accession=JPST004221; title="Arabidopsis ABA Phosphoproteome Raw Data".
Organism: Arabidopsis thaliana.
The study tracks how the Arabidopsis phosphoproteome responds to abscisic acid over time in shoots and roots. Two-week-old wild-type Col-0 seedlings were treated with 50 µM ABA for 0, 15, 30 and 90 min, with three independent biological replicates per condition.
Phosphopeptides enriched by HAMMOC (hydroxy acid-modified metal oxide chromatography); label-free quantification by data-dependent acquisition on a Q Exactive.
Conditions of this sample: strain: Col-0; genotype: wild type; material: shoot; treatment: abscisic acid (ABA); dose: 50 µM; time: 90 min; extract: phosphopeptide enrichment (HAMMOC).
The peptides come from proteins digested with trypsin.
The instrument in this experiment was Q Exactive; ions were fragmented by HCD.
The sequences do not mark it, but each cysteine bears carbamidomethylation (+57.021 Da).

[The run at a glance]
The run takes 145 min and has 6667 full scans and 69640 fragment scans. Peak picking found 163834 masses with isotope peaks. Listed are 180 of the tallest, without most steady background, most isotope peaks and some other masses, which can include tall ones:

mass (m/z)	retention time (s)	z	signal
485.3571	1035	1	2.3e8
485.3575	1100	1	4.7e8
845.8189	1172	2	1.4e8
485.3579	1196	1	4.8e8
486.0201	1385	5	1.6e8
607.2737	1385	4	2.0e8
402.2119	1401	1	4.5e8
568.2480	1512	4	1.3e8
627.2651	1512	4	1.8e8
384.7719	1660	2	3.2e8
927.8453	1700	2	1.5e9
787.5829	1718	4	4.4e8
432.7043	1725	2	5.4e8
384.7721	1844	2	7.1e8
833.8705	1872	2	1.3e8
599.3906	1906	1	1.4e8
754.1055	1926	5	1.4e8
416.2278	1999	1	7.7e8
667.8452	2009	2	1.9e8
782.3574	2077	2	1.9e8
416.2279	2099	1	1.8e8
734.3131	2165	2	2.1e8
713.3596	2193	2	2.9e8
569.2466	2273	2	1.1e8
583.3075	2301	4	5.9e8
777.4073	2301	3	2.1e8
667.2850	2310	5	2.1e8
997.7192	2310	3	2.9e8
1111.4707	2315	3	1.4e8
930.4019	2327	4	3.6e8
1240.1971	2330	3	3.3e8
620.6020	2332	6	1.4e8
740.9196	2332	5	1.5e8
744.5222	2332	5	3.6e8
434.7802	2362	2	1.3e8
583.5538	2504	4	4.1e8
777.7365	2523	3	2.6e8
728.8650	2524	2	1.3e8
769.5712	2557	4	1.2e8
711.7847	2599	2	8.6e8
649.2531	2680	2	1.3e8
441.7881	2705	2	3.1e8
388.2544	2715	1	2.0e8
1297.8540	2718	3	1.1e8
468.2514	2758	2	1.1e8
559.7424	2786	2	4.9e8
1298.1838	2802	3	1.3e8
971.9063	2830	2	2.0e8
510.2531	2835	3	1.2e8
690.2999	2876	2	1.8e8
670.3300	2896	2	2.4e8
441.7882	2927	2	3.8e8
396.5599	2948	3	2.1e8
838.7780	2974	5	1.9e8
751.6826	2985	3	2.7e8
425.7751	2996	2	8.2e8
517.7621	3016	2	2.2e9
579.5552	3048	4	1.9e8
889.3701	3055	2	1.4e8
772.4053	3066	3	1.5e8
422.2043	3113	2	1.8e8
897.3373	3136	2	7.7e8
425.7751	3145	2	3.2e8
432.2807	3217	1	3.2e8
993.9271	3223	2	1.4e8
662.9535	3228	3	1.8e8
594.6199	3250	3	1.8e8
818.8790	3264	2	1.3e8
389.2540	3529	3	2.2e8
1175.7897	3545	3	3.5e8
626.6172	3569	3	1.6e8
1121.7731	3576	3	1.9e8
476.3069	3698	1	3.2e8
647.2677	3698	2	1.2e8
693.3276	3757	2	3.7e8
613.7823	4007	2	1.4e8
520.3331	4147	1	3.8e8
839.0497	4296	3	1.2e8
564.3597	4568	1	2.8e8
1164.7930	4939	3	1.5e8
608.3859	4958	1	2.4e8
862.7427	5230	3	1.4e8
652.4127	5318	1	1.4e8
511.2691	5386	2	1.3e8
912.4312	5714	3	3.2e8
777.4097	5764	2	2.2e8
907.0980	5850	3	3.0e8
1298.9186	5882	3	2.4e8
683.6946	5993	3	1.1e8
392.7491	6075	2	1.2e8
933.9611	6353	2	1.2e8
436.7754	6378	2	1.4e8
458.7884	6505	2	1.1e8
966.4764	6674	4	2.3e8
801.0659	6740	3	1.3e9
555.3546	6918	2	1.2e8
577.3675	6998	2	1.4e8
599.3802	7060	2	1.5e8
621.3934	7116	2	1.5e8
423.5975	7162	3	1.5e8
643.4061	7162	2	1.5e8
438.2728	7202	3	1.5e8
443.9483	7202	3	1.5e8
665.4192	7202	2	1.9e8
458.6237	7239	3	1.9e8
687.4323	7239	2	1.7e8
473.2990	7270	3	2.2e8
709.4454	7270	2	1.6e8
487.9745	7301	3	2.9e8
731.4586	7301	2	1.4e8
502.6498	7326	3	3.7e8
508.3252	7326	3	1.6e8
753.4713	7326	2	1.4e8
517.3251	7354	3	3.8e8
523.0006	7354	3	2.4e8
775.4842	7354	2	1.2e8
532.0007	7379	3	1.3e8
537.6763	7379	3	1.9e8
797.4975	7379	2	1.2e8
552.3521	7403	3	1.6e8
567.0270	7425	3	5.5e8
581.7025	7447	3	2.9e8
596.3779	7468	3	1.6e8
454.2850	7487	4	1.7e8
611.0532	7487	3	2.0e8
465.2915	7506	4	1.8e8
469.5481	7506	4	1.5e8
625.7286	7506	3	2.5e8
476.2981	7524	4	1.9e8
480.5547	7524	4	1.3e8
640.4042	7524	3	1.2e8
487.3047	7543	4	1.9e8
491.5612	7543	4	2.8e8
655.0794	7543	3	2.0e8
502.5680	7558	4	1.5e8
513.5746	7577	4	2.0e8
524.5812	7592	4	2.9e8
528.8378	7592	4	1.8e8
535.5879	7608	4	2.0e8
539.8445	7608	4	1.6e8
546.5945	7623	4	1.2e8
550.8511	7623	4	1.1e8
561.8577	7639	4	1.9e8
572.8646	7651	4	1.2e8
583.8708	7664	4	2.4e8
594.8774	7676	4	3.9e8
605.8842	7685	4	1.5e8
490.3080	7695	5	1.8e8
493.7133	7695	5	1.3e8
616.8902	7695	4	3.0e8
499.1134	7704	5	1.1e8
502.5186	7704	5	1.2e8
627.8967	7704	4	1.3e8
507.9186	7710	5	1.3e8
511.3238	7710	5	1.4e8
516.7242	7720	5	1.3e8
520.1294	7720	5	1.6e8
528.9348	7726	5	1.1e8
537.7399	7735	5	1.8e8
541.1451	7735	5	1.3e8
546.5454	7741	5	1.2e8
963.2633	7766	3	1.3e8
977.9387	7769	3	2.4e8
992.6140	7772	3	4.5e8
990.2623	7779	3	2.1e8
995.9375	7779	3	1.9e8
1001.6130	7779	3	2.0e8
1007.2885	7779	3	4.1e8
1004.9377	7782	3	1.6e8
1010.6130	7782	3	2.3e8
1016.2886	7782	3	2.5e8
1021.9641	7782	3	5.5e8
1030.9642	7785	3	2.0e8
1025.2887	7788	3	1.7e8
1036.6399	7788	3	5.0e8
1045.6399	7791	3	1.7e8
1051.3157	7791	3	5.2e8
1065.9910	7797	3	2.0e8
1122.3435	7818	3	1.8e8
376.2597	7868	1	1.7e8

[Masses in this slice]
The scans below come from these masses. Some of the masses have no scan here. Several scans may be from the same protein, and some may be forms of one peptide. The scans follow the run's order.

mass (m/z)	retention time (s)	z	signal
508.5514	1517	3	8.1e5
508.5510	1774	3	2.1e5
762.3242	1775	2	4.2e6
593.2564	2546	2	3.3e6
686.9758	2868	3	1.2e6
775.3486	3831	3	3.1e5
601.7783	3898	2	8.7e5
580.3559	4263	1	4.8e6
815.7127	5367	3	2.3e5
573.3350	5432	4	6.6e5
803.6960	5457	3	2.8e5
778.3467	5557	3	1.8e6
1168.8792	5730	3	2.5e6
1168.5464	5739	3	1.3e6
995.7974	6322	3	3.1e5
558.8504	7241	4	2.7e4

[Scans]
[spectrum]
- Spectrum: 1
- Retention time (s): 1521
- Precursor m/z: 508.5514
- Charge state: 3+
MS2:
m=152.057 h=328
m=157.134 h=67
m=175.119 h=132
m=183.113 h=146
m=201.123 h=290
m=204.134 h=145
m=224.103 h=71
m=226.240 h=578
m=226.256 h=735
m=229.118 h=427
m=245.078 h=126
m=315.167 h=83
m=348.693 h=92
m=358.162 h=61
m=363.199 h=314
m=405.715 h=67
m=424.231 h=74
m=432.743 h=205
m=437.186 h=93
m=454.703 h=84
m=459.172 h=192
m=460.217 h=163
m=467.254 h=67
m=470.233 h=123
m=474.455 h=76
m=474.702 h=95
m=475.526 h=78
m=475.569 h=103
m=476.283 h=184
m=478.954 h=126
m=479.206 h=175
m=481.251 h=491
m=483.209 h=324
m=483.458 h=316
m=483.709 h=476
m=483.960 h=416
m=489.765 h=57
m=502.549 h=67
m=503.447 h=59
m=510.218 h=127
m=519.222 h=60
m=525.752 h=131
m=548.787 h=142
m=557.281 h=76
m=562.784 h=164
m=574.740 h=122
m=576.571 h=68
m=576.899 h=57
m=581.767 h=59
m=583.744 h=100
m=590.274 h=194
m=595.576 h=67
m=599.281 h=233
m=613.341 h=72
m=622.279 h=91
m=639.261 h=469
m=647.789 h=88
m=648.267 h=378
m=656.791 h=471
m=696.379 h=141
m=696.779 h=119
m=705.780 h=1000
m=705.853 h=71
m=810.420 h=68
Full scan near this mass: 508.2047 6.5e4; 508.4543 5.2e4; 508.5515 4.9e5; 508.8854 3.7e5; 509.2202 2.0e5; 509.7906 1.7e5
Best candidate: LDEEENT(+79.97)HISTR (0.99)
Protein: Probable LRR receptor-like serine/threonine-protein kinase At1g53440 (At1g53440, C0LGG9) (or a close relative)
Fragment assignments:
m/z 175.119: y1
m/z 363.199: y3
m/z 476.283: y4
m/z 613.341: y5
m/z 454.703: y7++
m/z 519.222: y8++
m/z 583.744: y9++
m/z 648.267: y10++
m/z 705.780: y11++
m/z 229.118: b2
m/z 358.162: b3
m/z 696.379: y6-H3PO4
m/z 348.693: y6-H3PO4++
m/z 810.420: y7-H3PO4
m/z 405.715: y7-H3PO4++
m/z 470.233: y8-H3PO4++
m/z 510.218: y8-H2O++
m/z 574.740: y9-H2O++
m/z 599.281: y10-H3PO4++
m/z 639.261: y10-H2O++
m/z 656.791: y11-H3PO4++
m/z 696.779: y11-H2O++
m/z 201.123: a2
m/z 502.549: prec-H2O+++
m/z 245.078: internal-DE

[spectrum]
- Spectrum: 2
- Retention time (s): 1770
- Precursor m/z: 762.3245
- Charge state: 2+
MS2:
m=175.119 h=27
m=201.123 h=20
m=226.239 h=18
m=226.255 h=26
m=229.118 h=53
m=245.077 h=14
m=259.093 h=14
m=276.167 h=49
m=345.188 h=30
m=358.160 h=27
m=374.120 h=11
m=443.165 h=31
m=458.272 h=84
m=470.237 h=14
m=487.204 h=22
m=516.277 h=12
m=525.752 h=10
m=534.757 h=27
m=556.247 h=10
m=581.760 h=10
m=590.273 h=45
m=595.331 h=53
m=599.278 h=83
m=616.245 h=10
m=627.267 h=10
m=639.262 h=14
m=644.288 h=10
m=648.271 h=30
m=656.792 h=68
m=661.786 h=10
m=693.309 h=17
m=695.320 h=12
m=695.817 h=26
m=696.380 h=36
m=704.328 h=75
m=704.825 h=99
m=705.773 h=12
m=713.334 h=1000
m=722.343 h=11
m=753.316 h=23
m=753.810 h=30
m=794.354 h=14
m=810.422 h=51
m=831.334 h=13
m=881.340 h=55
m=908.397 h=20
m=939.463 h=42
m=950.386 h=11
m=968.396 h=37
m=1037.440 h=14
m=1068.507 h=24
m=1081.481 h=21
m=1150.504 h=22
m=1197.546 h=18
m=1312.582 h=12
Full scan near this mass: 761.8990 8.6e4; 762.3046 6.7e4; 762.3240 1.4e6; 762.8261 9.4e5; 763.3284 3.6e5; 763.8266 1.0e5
The same neutral mass as scan 1, at another charge, but 4 min later. A modification may sit on another residue here, which would move the fragments between the two sites. The peaks in common include that scan's b2, b3, y1, y10++ and y11++.
Best candidate: LDEEENTHIS(+79.97)TR (0.98)
Protein: Probable LRR receptor-like serine/threonine-protein kinase At1g53440 (At1g53440, C0LGG9) (or a close relative)
Fragment assignments:
m/z 175.119: y1
m/z 276.167: y2
m/z 443.165: y3
m/z 556.247: y4
m/z 693.309: y5
m/z 794.354: y6
m/z 908.397: y7
m/z 1037.440: y8
m/z 648.271: y10++
m/z 705.773: y11++
m/z 229.118: b2
m/z 358.160: b3
m/z 487.204: b4
m/z 616.245: b5
m/z 831.334: b7
m/z 968.396: b8
m/z 1081.481: b9
m/z 345.188: y3-H3PO4
m/z 458.272: y4-H3PO4
m/z 595.331: y5-H3PO4
m/z 696.380: y6-H3PO4
m/z 810.422: y7-H3PO4
m/z 939.463: y8-H3PO4
m/z 470.237: y8-H3PO4++
m/z 1068.507: y9-H3PO4
m/z 534.757: y9-H3PO4++
m/z 1197.546: y10-H3PO4
m/z 599.278: y10-H3PO4++
m/z 639.262: y10-H2O++
m/z 1312.582: y11-H3PO4
m/z 656.792: y11-H3PO4++
m/z 950.386: b8-H2O
m/z 1150.504: b10-H3PO4
m/z 201.123: a2
m/z 713.334: prec-H3PO4++
m/z 753.316: prec-H2O++
m/z 753.810: prec-NH3++
m/z 245.077: internal-DE
m/z 259.093: internal-EE
m/z 374.120: internal-DEE

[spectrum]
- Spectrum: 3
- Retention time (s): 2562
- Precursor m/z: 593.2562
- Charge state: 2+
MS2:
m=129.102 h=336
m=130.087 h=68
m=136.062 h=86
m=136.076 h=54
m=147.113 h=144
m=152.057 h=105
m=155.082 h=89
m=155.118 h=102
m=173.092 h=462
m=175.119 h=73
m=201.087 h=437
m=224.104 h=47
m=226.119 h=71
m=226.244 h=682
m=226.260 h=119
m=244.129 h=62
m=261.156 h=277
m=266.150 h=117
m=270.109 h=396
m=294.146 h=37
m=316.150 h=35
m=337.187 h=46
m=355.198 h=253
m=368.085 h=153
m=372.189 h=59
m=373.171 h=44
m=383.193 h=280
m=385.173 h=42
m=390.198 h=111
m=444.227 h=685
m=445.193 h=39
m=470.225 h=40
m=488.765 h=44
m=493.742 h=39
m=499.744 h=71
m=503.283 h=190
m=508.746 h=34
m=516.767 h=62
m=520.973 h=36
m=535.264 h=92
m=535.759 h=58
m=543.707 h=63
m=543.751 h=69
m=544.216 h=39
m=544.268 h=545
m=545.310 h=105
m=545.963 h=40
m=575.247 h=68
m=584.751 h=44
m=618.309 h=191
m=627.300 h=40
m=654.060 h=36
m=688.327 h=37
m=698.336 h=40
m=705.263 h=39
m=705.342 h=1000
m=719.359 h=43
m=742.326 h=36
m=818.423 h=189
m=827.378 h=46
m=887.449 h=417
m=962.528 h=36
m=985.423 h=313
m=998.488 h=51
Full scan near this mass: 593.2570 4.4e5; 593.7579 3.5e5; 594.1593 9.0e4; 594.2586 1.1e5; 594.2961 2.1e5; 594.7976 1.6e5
Best candidate: AES(+79.97)ISDLENK (0.99)
Protein: Vacuolar protein sorting-associated protein 9A (VPS9A, Q9LT31)
Fragment assignments:
m/z 147.113: y1
m/z 261.156: y2
m/z 390.198: y3
m/z 503.283: y4
m/z 618.309: y5
m/z 705.342: y6
m/z 818.423: y7
m/z 985.423: y8
m/z 201.087: b2
m/z 368.085: b3
m/z 129.102: y1-H2O
m/z 130.087: y1-NH3
m/z 244.129: y2-NH3
m/z 372.189: y3-H2O
m/z 373.171: y3-NH3
m/z 887.449: y8-H3PO4
m/z 444.227: y8-H3PO4++
m/z 508.746: y9-H3PO4++
m/z 270.109: b3-H3PO4
m/z 383.193: b4-H3PO4
m/z 470.225: b5-H3PO4
m/z 698.336: b7-H3PO4
m/z 827.378: b8-H3PO4
m/z 173.092: a2
m/z 544.268: prec-H3PO4++
m/z 316.150: internal-ISD
m/z 445.193: internal-SDLE

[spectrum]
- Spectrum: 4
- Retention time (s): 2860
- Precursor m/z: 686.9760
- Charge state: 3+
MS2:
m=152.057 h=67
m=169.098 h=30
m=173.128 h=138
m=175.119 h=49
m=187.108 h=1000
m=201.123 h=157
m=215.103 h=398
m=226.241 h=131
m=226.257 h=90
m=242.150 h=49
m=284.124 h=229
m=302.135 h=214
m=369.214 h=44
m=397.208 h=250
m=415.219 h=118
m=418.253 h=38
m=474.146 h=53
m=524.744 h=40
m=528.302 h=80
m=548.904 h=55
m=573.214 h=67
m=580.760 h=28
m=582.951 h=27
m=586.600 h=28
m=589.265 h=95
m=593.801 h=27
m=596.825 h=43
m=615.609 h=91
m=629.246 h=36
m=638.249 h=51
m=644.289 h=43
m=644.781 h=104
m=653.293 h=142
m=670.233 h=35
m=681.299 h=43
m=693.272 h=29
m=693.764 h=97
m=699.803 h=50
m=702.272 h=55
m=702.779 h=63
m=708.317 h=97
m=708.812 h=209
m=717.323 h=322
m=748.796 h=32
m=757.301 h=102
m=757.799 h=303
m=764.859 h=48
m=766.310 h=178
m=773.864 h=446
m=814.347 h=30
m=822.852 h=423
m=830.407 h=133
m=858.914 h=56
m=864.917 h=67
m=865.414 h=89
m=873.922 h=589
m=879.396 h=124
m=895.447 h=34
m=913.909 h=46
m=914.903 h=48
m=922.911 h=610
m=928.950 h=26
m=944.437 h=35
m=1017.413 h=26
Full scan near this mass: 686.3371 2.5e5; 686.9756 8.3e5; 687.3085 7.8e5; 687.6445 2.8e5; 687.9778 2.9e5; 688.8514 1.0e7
Best candidate: DVSLLQQEEGNSSSS(+79.97)SRR (0.25); alternatively DVSLLQQEEGNSS(+79.97)SSSRR (0.20); alternatively DVSLLQQEEGNSSS(+79.97)SSRR (0.20); alternatively DVSLLQQEEGNS(+79.97)SSSSRR (0.20)
Protein: Probable LRR receptor-like serine/threonine-protein kinase At1g53440 (At1g53440, C0LGG9)
Fragment assignments, assuming the first:
m/z 175.119: y1
m/z 418.253: y3
m/z 1017.413: y9
m/z 638.249: y11++
m/z 766.310: y13++
m/z 822.852: y14++
m/z 879.396: y15++
m/z 586.600: y15+++
m/z 922.911: y16++
m/z 615.609: y16+++
m/z 215.103: b2
m/z 302.135: b3
m/z 415.219: b4
m/z 528.302: b5
m/z 524.744: y10-H3PO4++
m/z 589.265: y11-H3PO4++
m/z 629.246: y11-H2O++
m/z 653.293: y12-H3PO4++
m/z 693.272: y12-H2O++
m/z 693.764: y12-NH3++
m/z 717.323: y13-H3PO4++
m/z 757.301: y13-H2O++
m/z 757.799: y13-NH3++
m/z 773.864: y14-H3PO4++
m/z 830.407: y15-H3PO4++
m/z 873.922: y16-H3PO4++
m/z 913.909: y16-H2O++
m/z 284.124: b3-H2O
m/z 397.208: b4-H2O
m/z 895.447: b8-H2O
m/z 187.108: a2
m/z 681.299: prec-NH3+++
m/z 173.128: internal-SL-CO
m/z 201.123: internal-SL
m/z 242.150: internal-LQ

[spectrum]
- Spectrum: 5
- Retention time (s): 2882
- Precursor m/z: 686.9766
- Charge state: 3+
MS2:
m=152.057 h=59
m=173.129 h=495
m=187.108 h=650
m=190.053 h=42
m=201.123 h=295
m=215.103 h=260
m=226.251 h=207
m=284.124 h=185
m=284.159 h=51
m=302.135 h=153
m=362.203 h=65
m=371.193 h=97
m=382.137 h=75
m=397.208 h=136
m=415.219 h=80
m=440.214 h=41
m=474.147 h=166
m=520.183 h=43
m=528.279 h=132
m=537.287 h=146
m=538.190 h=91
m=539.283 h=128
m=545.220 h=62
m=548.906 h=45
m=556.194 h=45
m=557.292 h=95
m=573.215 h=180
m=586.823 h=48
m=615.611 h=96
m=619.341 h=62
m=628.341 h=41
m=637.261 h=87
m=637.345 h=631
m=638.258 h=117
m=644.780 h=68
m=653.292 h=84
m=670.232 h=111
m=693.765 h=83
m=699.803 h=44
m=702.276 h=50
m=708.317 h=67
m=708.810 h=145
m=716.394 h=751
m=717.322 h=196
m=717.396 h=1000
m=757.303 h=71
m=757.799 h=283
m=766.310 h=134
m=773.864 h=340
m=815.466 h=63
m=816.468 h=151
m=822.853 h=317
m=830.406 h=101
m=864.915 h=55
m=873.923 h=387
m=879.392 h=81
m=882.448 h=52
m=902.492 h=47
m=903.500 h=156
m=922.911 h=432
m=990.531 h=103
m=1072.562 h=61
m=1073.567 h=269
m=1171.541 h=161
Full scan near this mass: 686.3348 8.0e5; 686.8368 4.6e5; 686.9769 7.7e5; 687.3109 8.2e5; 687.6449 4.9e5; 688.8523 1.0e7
Best candidate: DVSLLQQEEGNSSSSS(+79.97)RR (0.25); alternatively DVSLLQQEEGNSSSS(+79.97)SRR (0.15); alternatively DVSLLQQEEGNSSS(+79.97)SSRR (0.15); alternatively DVSLLQQEEGNS(+79.97)SSSSRR (0.15); alternatively something unlisted (0.30)
Protein: Probable LRR receptor-like serine/threonine-protein kinase At1g53440 (At1g53440, C0LGG9), if the peptide is right
Fragment assignments, assuming the first:
m/z 638.258: y11++
m/z 702.276: y12++
m/z 766.310: y13++
m/z 822.853: y14++
m/z 879.392: y15++
m/z 922.911: y16++
m/z 615.611: y16+++
m/z 215.103: b2
m/z 302.135: b3
m/z 415.219: b4
m/z 653.292: y12-H3PO4++
m/z 693.765: y12-NH3++
m/z 717.322: y13-H3PO4++
m/z 757.303: y13-H2O++
m/z 757.799: y13-NH3++
m/z 773.864: y14-H3PO4++
m/z 830.406: y15-H3PO4++
m/z 873.923: y16-H3PO4++
m/z 284.124: b3-H2O
m/z 397.208: b4-H2O
m/z 187.108: a2

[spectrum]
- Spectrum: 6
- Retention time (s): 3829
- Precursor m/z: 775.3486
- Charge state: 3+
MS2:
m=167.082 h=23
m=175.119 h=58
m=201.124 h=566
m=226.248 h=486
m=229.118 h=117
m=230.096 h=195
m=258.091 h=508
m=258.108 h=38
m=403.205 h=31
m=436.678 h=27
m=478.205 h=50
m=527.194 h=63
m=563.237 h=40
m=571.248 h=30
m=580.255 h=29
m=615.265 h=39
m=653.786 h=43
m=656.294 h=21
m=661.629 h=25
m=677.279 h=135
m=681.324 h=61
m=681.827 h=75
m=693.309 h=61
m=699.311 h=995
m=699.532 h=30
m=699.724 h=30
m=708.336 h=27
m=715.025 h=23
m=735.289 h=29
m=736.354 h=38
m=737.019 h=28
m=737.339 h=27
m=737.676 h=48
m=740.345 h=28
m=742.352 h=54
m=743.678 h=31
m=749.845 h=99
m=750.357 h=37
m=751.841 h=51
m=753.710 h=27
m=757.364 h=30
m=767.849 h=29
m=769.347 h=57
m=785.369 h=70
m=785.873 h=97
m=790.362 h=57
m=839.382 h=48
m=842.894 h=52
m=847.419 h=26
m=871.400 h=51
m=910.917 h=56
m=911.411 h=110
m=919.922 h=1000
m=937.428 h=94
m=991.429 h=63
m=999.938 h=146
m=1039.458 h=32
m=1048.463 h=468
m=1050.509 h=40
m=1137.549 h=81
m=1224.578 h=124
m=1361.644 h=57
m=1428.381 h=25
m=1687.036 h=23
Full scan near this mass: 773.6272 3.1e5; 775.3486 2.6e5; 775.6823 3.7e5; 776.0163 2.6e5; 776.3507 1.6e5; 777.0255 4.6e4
Best candidate: DLPCPGDAHHSSLFINCGGNR (0.99)
Protein: Probable LRR receptor-like serine/threonine-protein kinase At1g53440 (At1g53440, C0LGG9)
Fragment assignments:
m/z 175.119: y1
m/z 403.205: y4
m/z 563.237: y5
m/z 677.279: y6
m/z 790.362: y7
m/z 937.428: y8
m/z 1050.509: y9
m/z 1137.549: y10
m/z 1224.578: y11
m/z 1361.644: y12
m/z 681.324: y12++
m/z 749.845: y13++
m/z 785.369: y14++
m/z 842.894: y15++
m/z 871.400: y16++
m/z 919.922: y17++
m/z 999.938: y18++
m/z 1048.463: y19++
m/z 699.311: y19+++
m/z 229.118: b2
m/z 767.849: b14++
m/z 910.917: y17-H2O++
m/z 911.411: y17-NH3++
m/z 991.429: y18-NH3++
m/z 1039.458: y19-H2O++
m/z 201.124: a2
m/z 769.347: prec-H2O+++
m/z 230.096: internal-PC-CO
m/z 258.091: internal-PC
m/z 478.205: internal-PGDAH
m/z 527.194: internal-PCPGD
m/z 615.265: internal-PGDAHH
m/z 681.827: y12++ M+1
m/z 785.873: y14++ M+1

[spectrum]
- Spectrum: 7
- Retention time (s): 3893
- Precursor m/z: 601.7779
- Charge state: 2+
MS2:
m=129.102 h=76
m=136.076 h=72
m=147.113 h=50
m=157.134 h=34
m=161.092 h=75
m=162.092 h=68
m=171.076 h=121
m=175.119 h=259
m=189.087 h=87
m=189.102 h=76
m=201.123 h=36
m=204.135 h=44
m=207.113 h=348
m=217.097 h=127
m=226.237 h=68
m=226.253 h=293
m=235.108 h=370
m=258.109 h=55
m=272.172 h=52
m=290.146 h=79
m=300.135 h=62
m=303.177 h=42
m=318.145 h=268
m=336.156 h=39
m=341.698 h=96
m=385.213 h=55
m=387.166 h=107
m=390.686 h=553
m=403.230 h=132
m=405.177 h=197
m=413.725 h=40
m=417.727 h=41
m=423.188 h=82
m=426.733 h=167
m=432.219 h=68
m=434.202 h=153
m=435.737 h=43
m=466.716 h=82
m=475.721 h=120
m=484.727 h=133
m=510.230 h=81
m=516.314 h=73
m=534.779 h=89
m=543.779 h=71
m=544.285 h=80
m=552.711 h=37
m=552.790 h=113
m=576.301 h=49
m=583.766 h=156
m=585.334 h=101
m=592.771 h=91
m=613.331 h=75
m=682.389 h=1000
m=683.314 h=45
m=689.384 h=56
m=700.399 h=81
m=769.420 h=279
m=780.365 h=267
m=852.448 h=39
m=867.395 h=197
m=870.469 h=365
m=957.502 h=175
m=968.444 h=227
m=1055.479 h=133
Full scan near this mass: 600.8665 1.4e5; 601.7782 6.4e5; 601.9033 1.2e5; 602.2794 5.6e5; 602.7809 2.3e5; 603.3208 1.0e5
Best candidate: FSTSPS(+79.97)IIDR (0.99)
Protein: Hydroxyproline-rich glycoprotein family protein (At1g72790, A0A5S9WTU5)
Fragment assignments:
m/z 175.119: y1
m/z 290.146: y2
m/z 403.230: y3
m/z 516.314: y4
m/z 683.314: y5
m/z 780.365: y6
m/z 390.686: y6++
m/z 867.395: y7
m/z 434.202: y7++
m/z 968.444: y8
m/z 484.727: y8++
m/z 1055.479: y9
m/z 235.108: b2
m/z 336.156: b3
m/z 423.188: b4
m/z 585.334: y5-H3PO4
m/z 682.389: y6-H3PO4
m/z 341.698: y6-H3PO4++
m/z 769.420: y7-H3PO4
m/z 870.469: y8-H3PO4
m/z 435.737: y8-H3PO4++
m/z 475.721: y8-H2O++
m/z 957.502: y9-H3PO4
m/z 217.097: b2-H2O
m/z 318.145: b3-H2O
m/z 405.177: b4-H2O
m/z 207.113: a2
m/z 552.790: prec-H3PO4++
m/z 592.771: prec-H2O++
m/z 161.092: internal-ST-CO
m/z 171.076: internal-ST-H2O
m/z 189.087: internal-ST

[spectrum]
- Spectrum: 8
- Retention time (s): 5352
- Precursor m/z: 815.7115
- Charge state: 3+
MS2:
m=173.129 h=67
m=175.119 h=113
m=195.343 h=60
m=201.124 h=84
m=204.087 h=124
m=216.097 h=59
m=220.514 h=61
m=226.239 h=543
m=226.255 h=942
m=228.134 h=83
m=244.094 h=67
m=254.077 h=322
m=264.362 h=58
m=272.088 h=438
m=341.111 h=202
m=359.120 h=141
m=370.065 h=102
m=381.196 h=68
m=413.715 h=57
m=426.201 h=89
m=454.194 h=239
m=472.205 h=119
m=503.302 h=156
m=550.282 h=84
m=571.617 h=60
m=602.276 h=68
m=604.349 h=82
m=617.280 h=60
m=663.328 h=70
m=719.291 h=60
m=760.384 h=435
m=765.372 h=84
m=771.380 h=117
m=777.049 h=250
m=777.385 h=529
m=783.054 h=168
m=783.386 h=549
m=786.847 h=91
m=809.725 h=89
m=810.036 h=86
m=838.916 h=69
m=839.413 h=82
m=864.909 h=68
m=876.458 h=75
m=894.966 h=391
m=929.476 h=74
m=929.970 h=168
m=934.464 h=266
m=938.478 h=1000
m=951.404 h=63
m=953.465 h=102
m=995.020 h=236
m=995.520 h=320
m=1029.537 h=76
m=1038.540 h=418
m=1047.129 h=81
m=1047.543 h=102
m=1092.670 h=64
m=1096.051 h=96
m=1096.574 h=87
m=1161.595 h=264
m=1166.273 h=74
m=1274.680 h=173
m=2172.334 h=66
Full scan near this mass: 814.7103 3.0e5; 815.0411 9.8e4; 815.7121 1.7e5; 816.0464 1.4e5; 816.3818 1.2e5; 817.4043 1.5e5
Best candidate: S(+79.97)SDSLSGTNELLNINSETPMKK (0.85); alternatively SS(+79.97)DSLSGTNELLNINSETPMKK (0.15)
Protein: Vacuolar protein sorting-associated protein 9A (VPS9A, Q9LT31)
Fragment assignments, assuming the first:
m/z 503.302: y4
m/z 604.349: y5
m/z 934.464: y8
m/z 1047.543: y9
m/z 1161.595: y10
m/z 1274.680: y11
m/z 894.966: y16++
m/z 938.478: y17++
m/z 995.020: y18++
m/z 1038.540: y19++
m/z 1096.051: y20++
m/z 370.065: b3
m/z 1029.537: y9-H2O
m/z 929.476: y17-H2O++
m/z 929.970: y17-NH3++
m/z 272.088: b3-H3PO4
m/z 359.120: b4-H3PO4
m/z 472.205: b5-H3PO4
m/z 783.054: prec-H3PO4+++
m/z 810.036: prec-NH3+++
m/z 173.129: internal-SL-CO
m/z 201.124: internal-SL
m/z 216.097: internal-TN
m/z 228.134: internal-LN
m/z 244.094: internal-NE
m/z 995.520: y18++ M+1

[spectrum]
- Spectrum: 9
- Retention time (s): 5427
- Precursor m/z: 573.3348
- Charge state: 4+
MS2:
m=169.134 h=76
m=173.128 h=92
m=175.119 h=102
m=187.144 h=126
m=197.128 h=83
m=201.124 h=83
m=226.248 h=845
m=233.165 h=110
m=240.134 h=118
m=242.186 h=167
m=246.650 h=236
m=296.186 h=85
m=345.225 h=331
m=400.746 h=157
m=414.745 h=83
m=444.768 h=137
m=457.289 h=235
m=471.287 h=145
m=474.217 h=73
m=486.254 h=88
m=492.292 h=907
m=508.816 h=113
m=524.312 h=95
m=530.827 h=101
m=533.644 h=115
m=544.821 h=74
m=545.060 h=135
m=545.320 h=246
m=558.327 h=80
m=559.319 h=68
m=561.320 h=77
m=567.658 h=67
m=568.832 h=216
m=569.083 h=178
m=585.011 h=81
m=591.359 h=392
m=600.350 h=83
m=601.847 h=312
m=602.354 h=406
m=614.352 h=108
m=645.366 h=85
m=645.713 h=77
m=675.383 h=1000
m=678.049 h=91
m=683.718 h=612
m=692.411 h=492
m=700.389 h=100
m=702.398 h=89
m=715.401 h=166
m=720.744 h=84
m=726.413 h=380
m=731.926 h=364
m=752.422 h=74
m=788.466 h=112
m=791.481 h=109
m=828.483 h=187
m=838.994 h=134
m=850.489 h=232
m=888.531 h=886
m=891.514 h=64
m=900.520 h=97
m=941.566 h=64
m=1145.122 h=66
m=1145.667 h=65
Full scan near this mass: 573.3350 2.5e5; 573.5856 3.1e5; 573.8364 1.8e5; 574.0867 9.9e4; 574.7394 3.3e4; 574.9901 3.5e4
Best candidate: IKDEKTLLFGEKPVTVFGIR (0.99)
Protein: Glyceraldehyde-3-phosphate dehydrogenase GAPC1, cytosolic (GAPC1, P25858)
Fragment assignments:
m/z 175.119: y1
m/z 345.225: y3
m/z 492.292: y4
m/z 246.650: y4++
m/z 591.359: y5
m/z 296.186: y5++
m/z 692.411: y6
m/z 791.481: y7
m/z 888.531: y8
m/z 444.768: y8++
m/z 508.816: y9++
m/z 601.847: y11++
m/z 675.383: y12++
m/z 731.926: y13++
m/z 788.466: y14++
m/z 838.994: y15++
m/z 602.354: y16+++
m/z 683.718: y18+++
m/z 726.413: y19+++
m/z 545.060: y19++++
m/z 242.186: b2
m/z 486.254: b4
m/z 614.352: b5
m/z 715.401: b6
m/z 828.483: b7
m/z 414.745: b7++
m/z 941.566: b8
m/z 471.287: b8++
m/z 544.821: b9++
m/z 1145.667: b10
m/z 533.644: b14+++
m/z 850.489: b15++
m/z 600.350: b16+++
m/z 891.514: b16-NH3++
m/z 568.832: prec-H2O++++
m/z 569.083: prec-NH3++++
m/z 169.134: internal-PV-CO
m/z 173.128: internal-VT-CO
m/z 197.128: internal-PV
m/z 201.124: internal-VT
m/z 474.217: internal-DEKT

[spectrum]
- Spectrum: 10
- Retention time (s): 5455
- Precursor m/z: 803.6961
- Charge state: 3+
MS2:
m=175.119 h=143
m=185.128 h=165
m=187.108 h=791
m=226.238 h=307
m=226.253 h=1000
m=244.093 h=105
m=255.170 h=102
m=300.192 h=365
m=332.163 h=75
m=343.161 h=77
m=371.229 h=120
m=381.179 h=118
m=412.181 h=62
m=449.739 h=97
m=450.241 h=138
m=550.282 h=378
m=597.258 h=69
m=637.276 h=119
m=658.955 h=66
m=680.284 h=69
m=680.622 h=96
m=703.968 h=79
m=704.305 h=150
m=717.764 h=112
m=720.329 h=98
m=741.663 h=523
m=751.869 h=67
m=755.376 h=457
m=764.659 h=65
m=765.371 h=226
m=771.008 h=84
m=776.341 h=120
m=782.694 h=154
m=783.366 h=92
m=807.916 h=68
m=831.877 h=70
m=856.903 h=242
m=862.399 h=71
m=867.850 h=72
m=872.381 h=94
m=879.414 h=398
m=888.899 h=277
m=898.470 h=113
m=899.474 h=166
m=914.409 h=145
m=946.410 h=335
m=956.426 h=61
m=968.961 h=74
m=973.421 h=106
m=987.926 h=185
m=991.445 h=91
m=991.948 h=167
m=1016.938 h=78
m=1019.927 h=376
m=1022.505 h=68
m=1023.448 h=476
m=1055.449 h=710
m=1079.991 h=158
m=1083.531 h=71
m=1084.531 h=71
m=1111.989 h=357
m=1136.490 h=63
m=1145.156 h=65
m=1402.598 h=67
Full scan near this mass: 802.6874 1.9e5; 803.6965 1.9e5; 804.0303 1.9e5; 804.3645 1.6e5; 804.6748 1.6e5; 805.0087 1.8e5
Best candidate: SVIAM(+15.99)DGGLFEHYTQFSESM(+15.99)K (0.99)
Protein: Hexokinase-2 (HXK2, P93834)
Fragment assignments:
m/z 381.179: y3
m/z 597.258: y5
m/z 872.381: y7
m/z 973.421: y8
m/z 1136.490: y9
m/z 637.276: y10++
m/z 1402.598: y11
m/z 831.877: y13++
m/z 888.899: y15++
m/z 946.410: y16++
m/z 1019.927: y17++
m/z 1055.449: y18++
m/z 703.968: y18+++
m/z 1111.989: y19++
m/z 741.663: y19+++
m/z 187.108: b2
m/z 300.192: b3
m/z 371.229: b4
m/z 856.903: y15-CH4SO++
m/z 914.409: y16-CH4SO++
m/z 987.926: y17-CH4SO++
m/z 1023.448: y18-CH4SO++
m/z 1079.991: y19-CH4SO++
m/z 332.163: internal-IAM(+15.99)
m/z 343.161: internal-DGGL
m/z 704.305: y18+++ M+1

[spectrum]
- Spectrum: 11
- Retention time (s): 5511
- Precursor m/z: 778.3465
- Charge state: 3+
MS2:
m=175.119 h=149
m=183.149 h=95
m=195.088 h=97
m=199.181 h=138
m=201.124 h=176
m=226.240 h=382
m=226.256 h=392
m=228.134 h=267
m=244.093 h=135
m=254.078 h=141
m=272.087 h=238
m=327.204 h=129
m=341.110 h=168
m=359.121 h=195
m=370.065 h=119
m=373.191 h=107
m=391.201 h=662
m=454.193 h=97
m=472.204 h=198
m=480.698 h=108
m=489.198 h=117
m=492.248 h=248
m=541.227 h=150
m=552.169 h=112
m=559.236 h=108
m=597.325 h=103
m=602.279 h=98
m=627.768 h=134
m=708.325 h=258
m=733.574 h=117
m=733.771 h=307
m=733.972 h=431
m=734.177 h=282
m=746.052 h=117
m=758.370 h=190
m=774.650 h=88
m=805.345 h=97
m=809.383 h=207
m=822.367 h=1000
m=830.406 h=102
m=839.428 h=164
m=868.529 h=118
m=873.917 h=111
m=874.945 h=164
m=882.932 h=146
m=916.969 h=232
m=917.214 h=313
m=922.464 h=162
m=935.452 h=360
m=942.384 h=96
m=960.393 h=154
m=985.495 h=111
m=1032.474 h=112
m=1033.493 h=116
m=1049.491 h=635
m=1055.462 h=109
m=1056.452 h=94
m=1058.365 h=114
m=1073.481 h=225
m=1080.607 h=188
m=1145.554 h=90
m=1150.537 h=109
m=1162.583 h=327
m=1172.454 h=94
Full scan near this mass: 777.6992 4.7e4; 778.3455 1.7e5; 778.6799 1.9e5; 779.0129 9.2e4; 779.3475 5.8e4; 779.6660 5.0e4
Compared with scan 8, this peptide measures about 112.10 Da lighter. Shared peaks include that scan's b3. Shifted by that mass: that scan's y4 to 391.201 (y3 here), y5 to 492.248 (y4 here), y8 to 822.367 (y7 here), y9 to 935.452 (y8 here), y10 to 1049.491 (y9 here).
Best candidate: S(+79.97)SDSLSGTNELLNINSETPM(+15.99)K (0.65); alternatively SS(+79.97)DSLSGTNELLNINSETPM(+15.99)K (0.30)
Protein: Vacuolar protein sorting-associated protein 9A (VPS9A, Q9LT31)
Fragment assignments, assuming the first:
m/z 391.201: y3
m/z 492.248: y4
m/z 708.325: y6
m/z 822.367: y7
m/z 935.452: y8
m/z 1049.491: y9
m/z 1162.583: y10
m/z 370.065: b3
m/z 1058.365: b10
m/z 327.204: y3-CH4SO
m/z 373.191: y3-H2O
m/z 758.370: y7-CH4SO
m/z 805.345: y7-NH3
m/z 985.495: y9-CH4SO
m/z 1032.474: y9-NH3
m/z 1145.554: y10-NH3
m/z 830.406: y15-NH3++
m/z 873.917: y16-NH3++
m/z 272.087: b3-H3PO4
m/z 359.121: b4-H3PO4
m/z 472.204: b5-H3PO4
m/z 552.169: b5-H2O
m/z 559.236: b6-H3PO4
m/z 960.393: b10-H3PO4
m/z 1073.481: b11-H3PO4
m/z 201.124: internal-SL
m/z 228.134: internal-LN
m/z 244.093: internal-NE

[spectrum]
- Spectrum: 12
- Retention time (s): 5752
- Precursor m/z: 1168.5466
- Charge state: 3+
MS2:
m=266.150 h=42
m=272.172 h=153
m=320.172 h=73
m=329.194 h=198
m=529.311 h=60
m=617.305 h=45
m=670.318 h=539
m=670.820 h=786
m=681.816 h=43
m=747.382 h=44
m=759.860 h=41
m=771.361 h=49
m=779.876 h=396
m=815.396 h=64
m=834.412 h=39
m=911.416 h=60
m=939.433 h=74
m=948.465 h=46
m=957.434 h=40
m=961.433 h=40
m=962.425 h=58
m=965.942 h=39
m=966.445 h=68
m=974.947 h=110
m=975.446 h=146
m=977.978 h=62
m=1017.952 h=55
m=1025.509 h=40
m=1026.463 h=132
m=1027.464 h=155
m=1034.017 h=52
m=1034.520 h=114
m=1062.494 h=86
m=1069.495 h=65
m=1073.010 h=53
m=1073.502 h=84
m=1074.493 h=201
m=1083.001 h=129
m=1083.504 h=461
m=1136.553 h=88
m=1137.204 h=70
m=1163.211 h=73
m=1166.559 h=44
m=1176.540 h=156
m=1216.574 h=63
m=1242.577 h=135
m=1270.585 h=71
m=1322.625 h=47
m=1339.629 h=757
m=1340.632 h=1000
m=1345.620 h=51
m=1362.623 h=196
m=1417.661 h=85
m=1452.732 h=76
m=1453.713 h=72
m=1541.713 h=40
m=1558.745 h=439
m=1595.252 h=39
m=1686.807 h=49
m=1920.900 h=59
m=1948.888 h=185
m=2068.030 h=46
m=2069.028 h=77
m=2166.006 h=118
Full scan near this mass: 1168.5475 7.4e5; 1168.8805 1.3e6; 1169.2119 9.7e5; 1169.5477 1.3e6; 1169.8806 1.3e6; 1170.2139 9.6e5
Best candidate: not identified

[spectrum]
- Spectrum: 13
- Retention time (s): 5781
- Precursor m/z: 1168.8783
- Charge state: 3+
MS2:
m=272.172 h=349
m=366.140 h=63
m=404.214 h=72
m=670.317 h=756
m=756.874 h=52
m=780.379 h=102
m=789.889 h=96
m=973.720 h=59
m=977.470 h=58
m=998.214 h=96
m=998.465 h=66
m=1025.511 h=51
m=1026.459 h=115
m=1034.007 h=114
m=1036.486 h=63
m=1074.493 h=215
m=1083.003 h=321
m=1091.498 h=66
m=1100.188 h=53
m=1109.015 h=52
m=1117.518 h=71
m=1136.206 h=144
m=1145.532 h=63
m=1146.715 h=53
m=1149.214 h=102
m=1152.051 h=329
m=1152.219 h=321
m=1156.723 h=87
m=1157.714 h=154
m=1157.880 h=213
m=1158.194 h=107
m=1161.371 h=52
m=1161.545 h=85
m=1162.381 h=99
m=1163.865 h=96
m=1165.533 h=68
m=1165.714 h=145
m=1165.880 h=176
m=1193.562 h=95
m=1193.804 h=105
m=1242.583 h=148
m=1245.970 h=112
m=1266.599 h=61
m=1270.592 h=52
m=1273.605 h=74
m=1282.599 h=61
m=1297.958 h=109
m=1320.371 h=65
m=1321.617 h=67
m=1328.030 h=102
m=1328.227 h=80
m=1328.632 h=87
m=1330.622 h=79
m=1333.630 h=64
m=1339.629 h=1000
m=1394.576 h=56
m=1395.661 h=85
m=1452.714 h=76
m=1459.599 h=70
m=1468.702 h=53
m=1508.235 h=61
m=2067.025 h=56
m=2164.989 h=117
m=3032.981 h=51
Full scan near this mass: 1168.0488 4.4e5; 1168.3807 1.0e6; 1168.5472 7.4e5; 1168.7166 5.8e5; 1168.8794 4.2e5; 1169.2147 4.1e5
Best candidate: no confident match

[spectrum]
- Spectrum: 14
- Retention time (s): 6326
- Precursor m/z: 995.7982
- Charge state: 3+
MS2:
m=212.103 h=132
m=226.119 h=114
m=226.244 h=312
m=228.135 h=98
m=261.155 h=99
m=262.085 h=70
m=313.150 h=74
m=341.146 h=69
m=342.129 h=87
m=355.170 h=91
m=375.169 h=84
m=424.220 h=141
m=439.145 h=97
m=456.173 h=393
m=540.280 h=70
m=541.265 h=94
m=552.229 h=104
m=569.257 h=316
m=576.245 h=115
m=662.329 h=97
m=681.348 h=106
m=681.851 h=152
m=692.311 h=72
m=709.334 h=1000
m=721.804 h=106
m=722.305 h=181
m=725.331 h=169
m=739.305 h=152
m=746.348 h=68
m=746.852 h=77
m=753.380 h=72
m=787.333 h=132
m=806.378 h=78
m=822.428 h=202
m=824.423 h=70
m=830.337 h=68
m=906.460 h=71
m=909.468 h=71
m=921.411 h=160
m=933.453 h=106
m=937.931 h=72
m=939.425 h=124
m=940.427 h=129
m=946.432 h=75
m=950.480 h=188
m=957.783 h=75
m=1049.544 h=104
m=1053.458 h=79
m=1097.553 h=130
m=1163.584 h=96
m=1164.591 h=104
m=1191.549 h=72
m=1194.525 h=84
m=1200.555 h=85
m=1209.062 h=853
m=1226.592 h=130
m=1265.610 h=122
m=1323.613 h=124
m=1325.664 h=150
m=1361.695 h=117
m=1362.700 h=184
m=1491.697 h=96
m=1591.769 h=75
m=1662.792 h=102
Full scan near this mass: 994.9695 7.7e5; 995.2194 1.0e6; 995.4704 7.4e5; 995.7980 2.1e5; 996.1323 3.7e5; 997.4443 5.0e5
Best candidate: NPEDIPW(+31.99)AEAGADYVVESTGVFTDKDK (0.35); alternatively something unlisted (0.65)
Protein: Glyceraldehyde-3-phosphate dehydrogenase GAPC1, cytosolic (GAPC1, P25858), if the peptide is right
Fragment assignments:
m/z 753.380: y6
m/z 909.468: y8
m/z 1097.553: y10
m/z 1226.592: y11
m/z 1325.664: y12
m/z 1209.062: y22++
m/z 1265.610: y23++
m/z 957.783: y26+++
m/z 212.103: b2
m/z 341.146: b3
m/z 456.173: b4
m/z 569.257: b5
m/z 1200.555: y22-NH3++
m/z 439.145: b4-NH3
m/z 552.229: b5-NH3
m/z 313.150: a3
m/z 541.265: a5
m/z 342.129: internal-PED

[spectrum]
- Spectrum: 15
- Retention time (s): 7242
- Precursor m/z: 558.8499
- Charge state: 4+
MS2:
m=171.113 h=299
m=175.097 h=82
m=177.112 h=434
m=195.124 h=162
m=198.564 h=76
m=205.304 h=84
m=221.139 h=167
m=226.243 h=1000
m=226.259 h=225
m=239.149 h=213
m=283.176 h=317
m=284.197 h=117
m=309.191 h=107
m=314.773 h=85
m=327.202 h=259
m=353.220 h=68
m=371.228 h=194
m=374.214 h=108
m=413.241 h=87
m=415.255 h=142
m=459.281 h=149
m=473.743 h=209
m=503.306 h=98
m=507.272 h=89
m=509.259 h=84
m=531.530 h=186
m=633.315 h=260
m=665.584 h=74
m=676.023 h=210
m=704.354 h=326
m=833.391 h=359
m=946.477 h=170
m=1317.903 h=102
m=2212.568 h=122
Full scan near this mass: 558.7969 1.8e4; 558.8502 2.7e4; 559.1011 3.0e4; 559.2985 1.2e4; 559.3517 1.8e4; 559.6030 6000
Best candidate: no peptide assigned
Part of the spectrum fits: VALEACVQAR (2+), giving b2 171.113, b3 284.197, y3 374.214, b4 413.241, y5 633.315, y6 704.354, y7 833.391, y8 946.477

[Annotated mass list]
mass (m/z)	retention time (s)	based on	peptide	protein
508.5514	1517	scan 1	LDEEENT(+79.97)HISTR	At1g53440 (or a close relative)
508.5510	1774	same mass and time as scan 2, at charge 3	LDEEENTHIS(+79.97)TR	At1g53440 (or a close relative)
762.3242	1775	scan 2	LDEEENTHIS(+79.97)TR	At1g53440 (or a close relative)
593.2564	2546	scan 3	AES(+79.97)ISDLENK	VPS9A
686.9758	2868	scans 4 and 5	DVSLLQQEEGNSSSSS(+79.97)RR (only a guess)	At1g53440, if the peptide is right
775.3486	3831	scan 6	DLPCPGDAHHSSLFINCGGNR	At1g53440
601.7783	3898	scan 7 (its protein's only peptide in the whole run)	FSTSPS(+79.97)IIDR	Hydroxyproline-rich glycoprotein family protein (A0A5S9WTU5) (rests on one peptide)
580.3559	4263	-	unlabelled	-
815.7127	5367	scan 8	S(+79.97)SDSLSGTNELLNINSETPMKK (site uncertain)	VPS9A
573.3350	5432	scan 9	IKDEKTLLFGEKPVTVFGIR	GAPC1
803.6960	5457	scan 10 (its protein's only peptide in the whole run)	SVIAM(+15.99)DGGLFEHYTQFSESM(+15.99)K	HXK2 (rests on one peptide)
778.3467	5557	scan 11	S(+79.97)SDSLSGTNELLNINSETPM(+15.99)K (site uncertain)	VPS9A
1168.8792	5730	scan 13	unlabelled	-
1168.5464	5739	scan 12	unlabelled	-
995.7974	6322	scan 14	NPEDIPW(+31.99)AEAGADYVVESTGVFTDKDK (only a guess)	GAPC1, if the peptide is right
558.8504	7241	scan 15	unlabelled	-

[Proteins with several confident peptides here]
- Scans 1, 2, 4 and 6: 3 peptides of Probable LRR receptor-like serine/threonine-protein kinase At1g53440 (At1g53440, C0LGG9). These scans cover residues 396-416, 817-828 and 1007-1024 of its 1035 residues. 1 of the peptides could also come from a close relative. Scan 5 may belong here too.
- Scans 3, 8 and 11: 3 peptides of Vacuolar protein sorting-associated protein 9A (VPS9A, Q9LT31). These scans cover residues 306-337 of its 520 residues.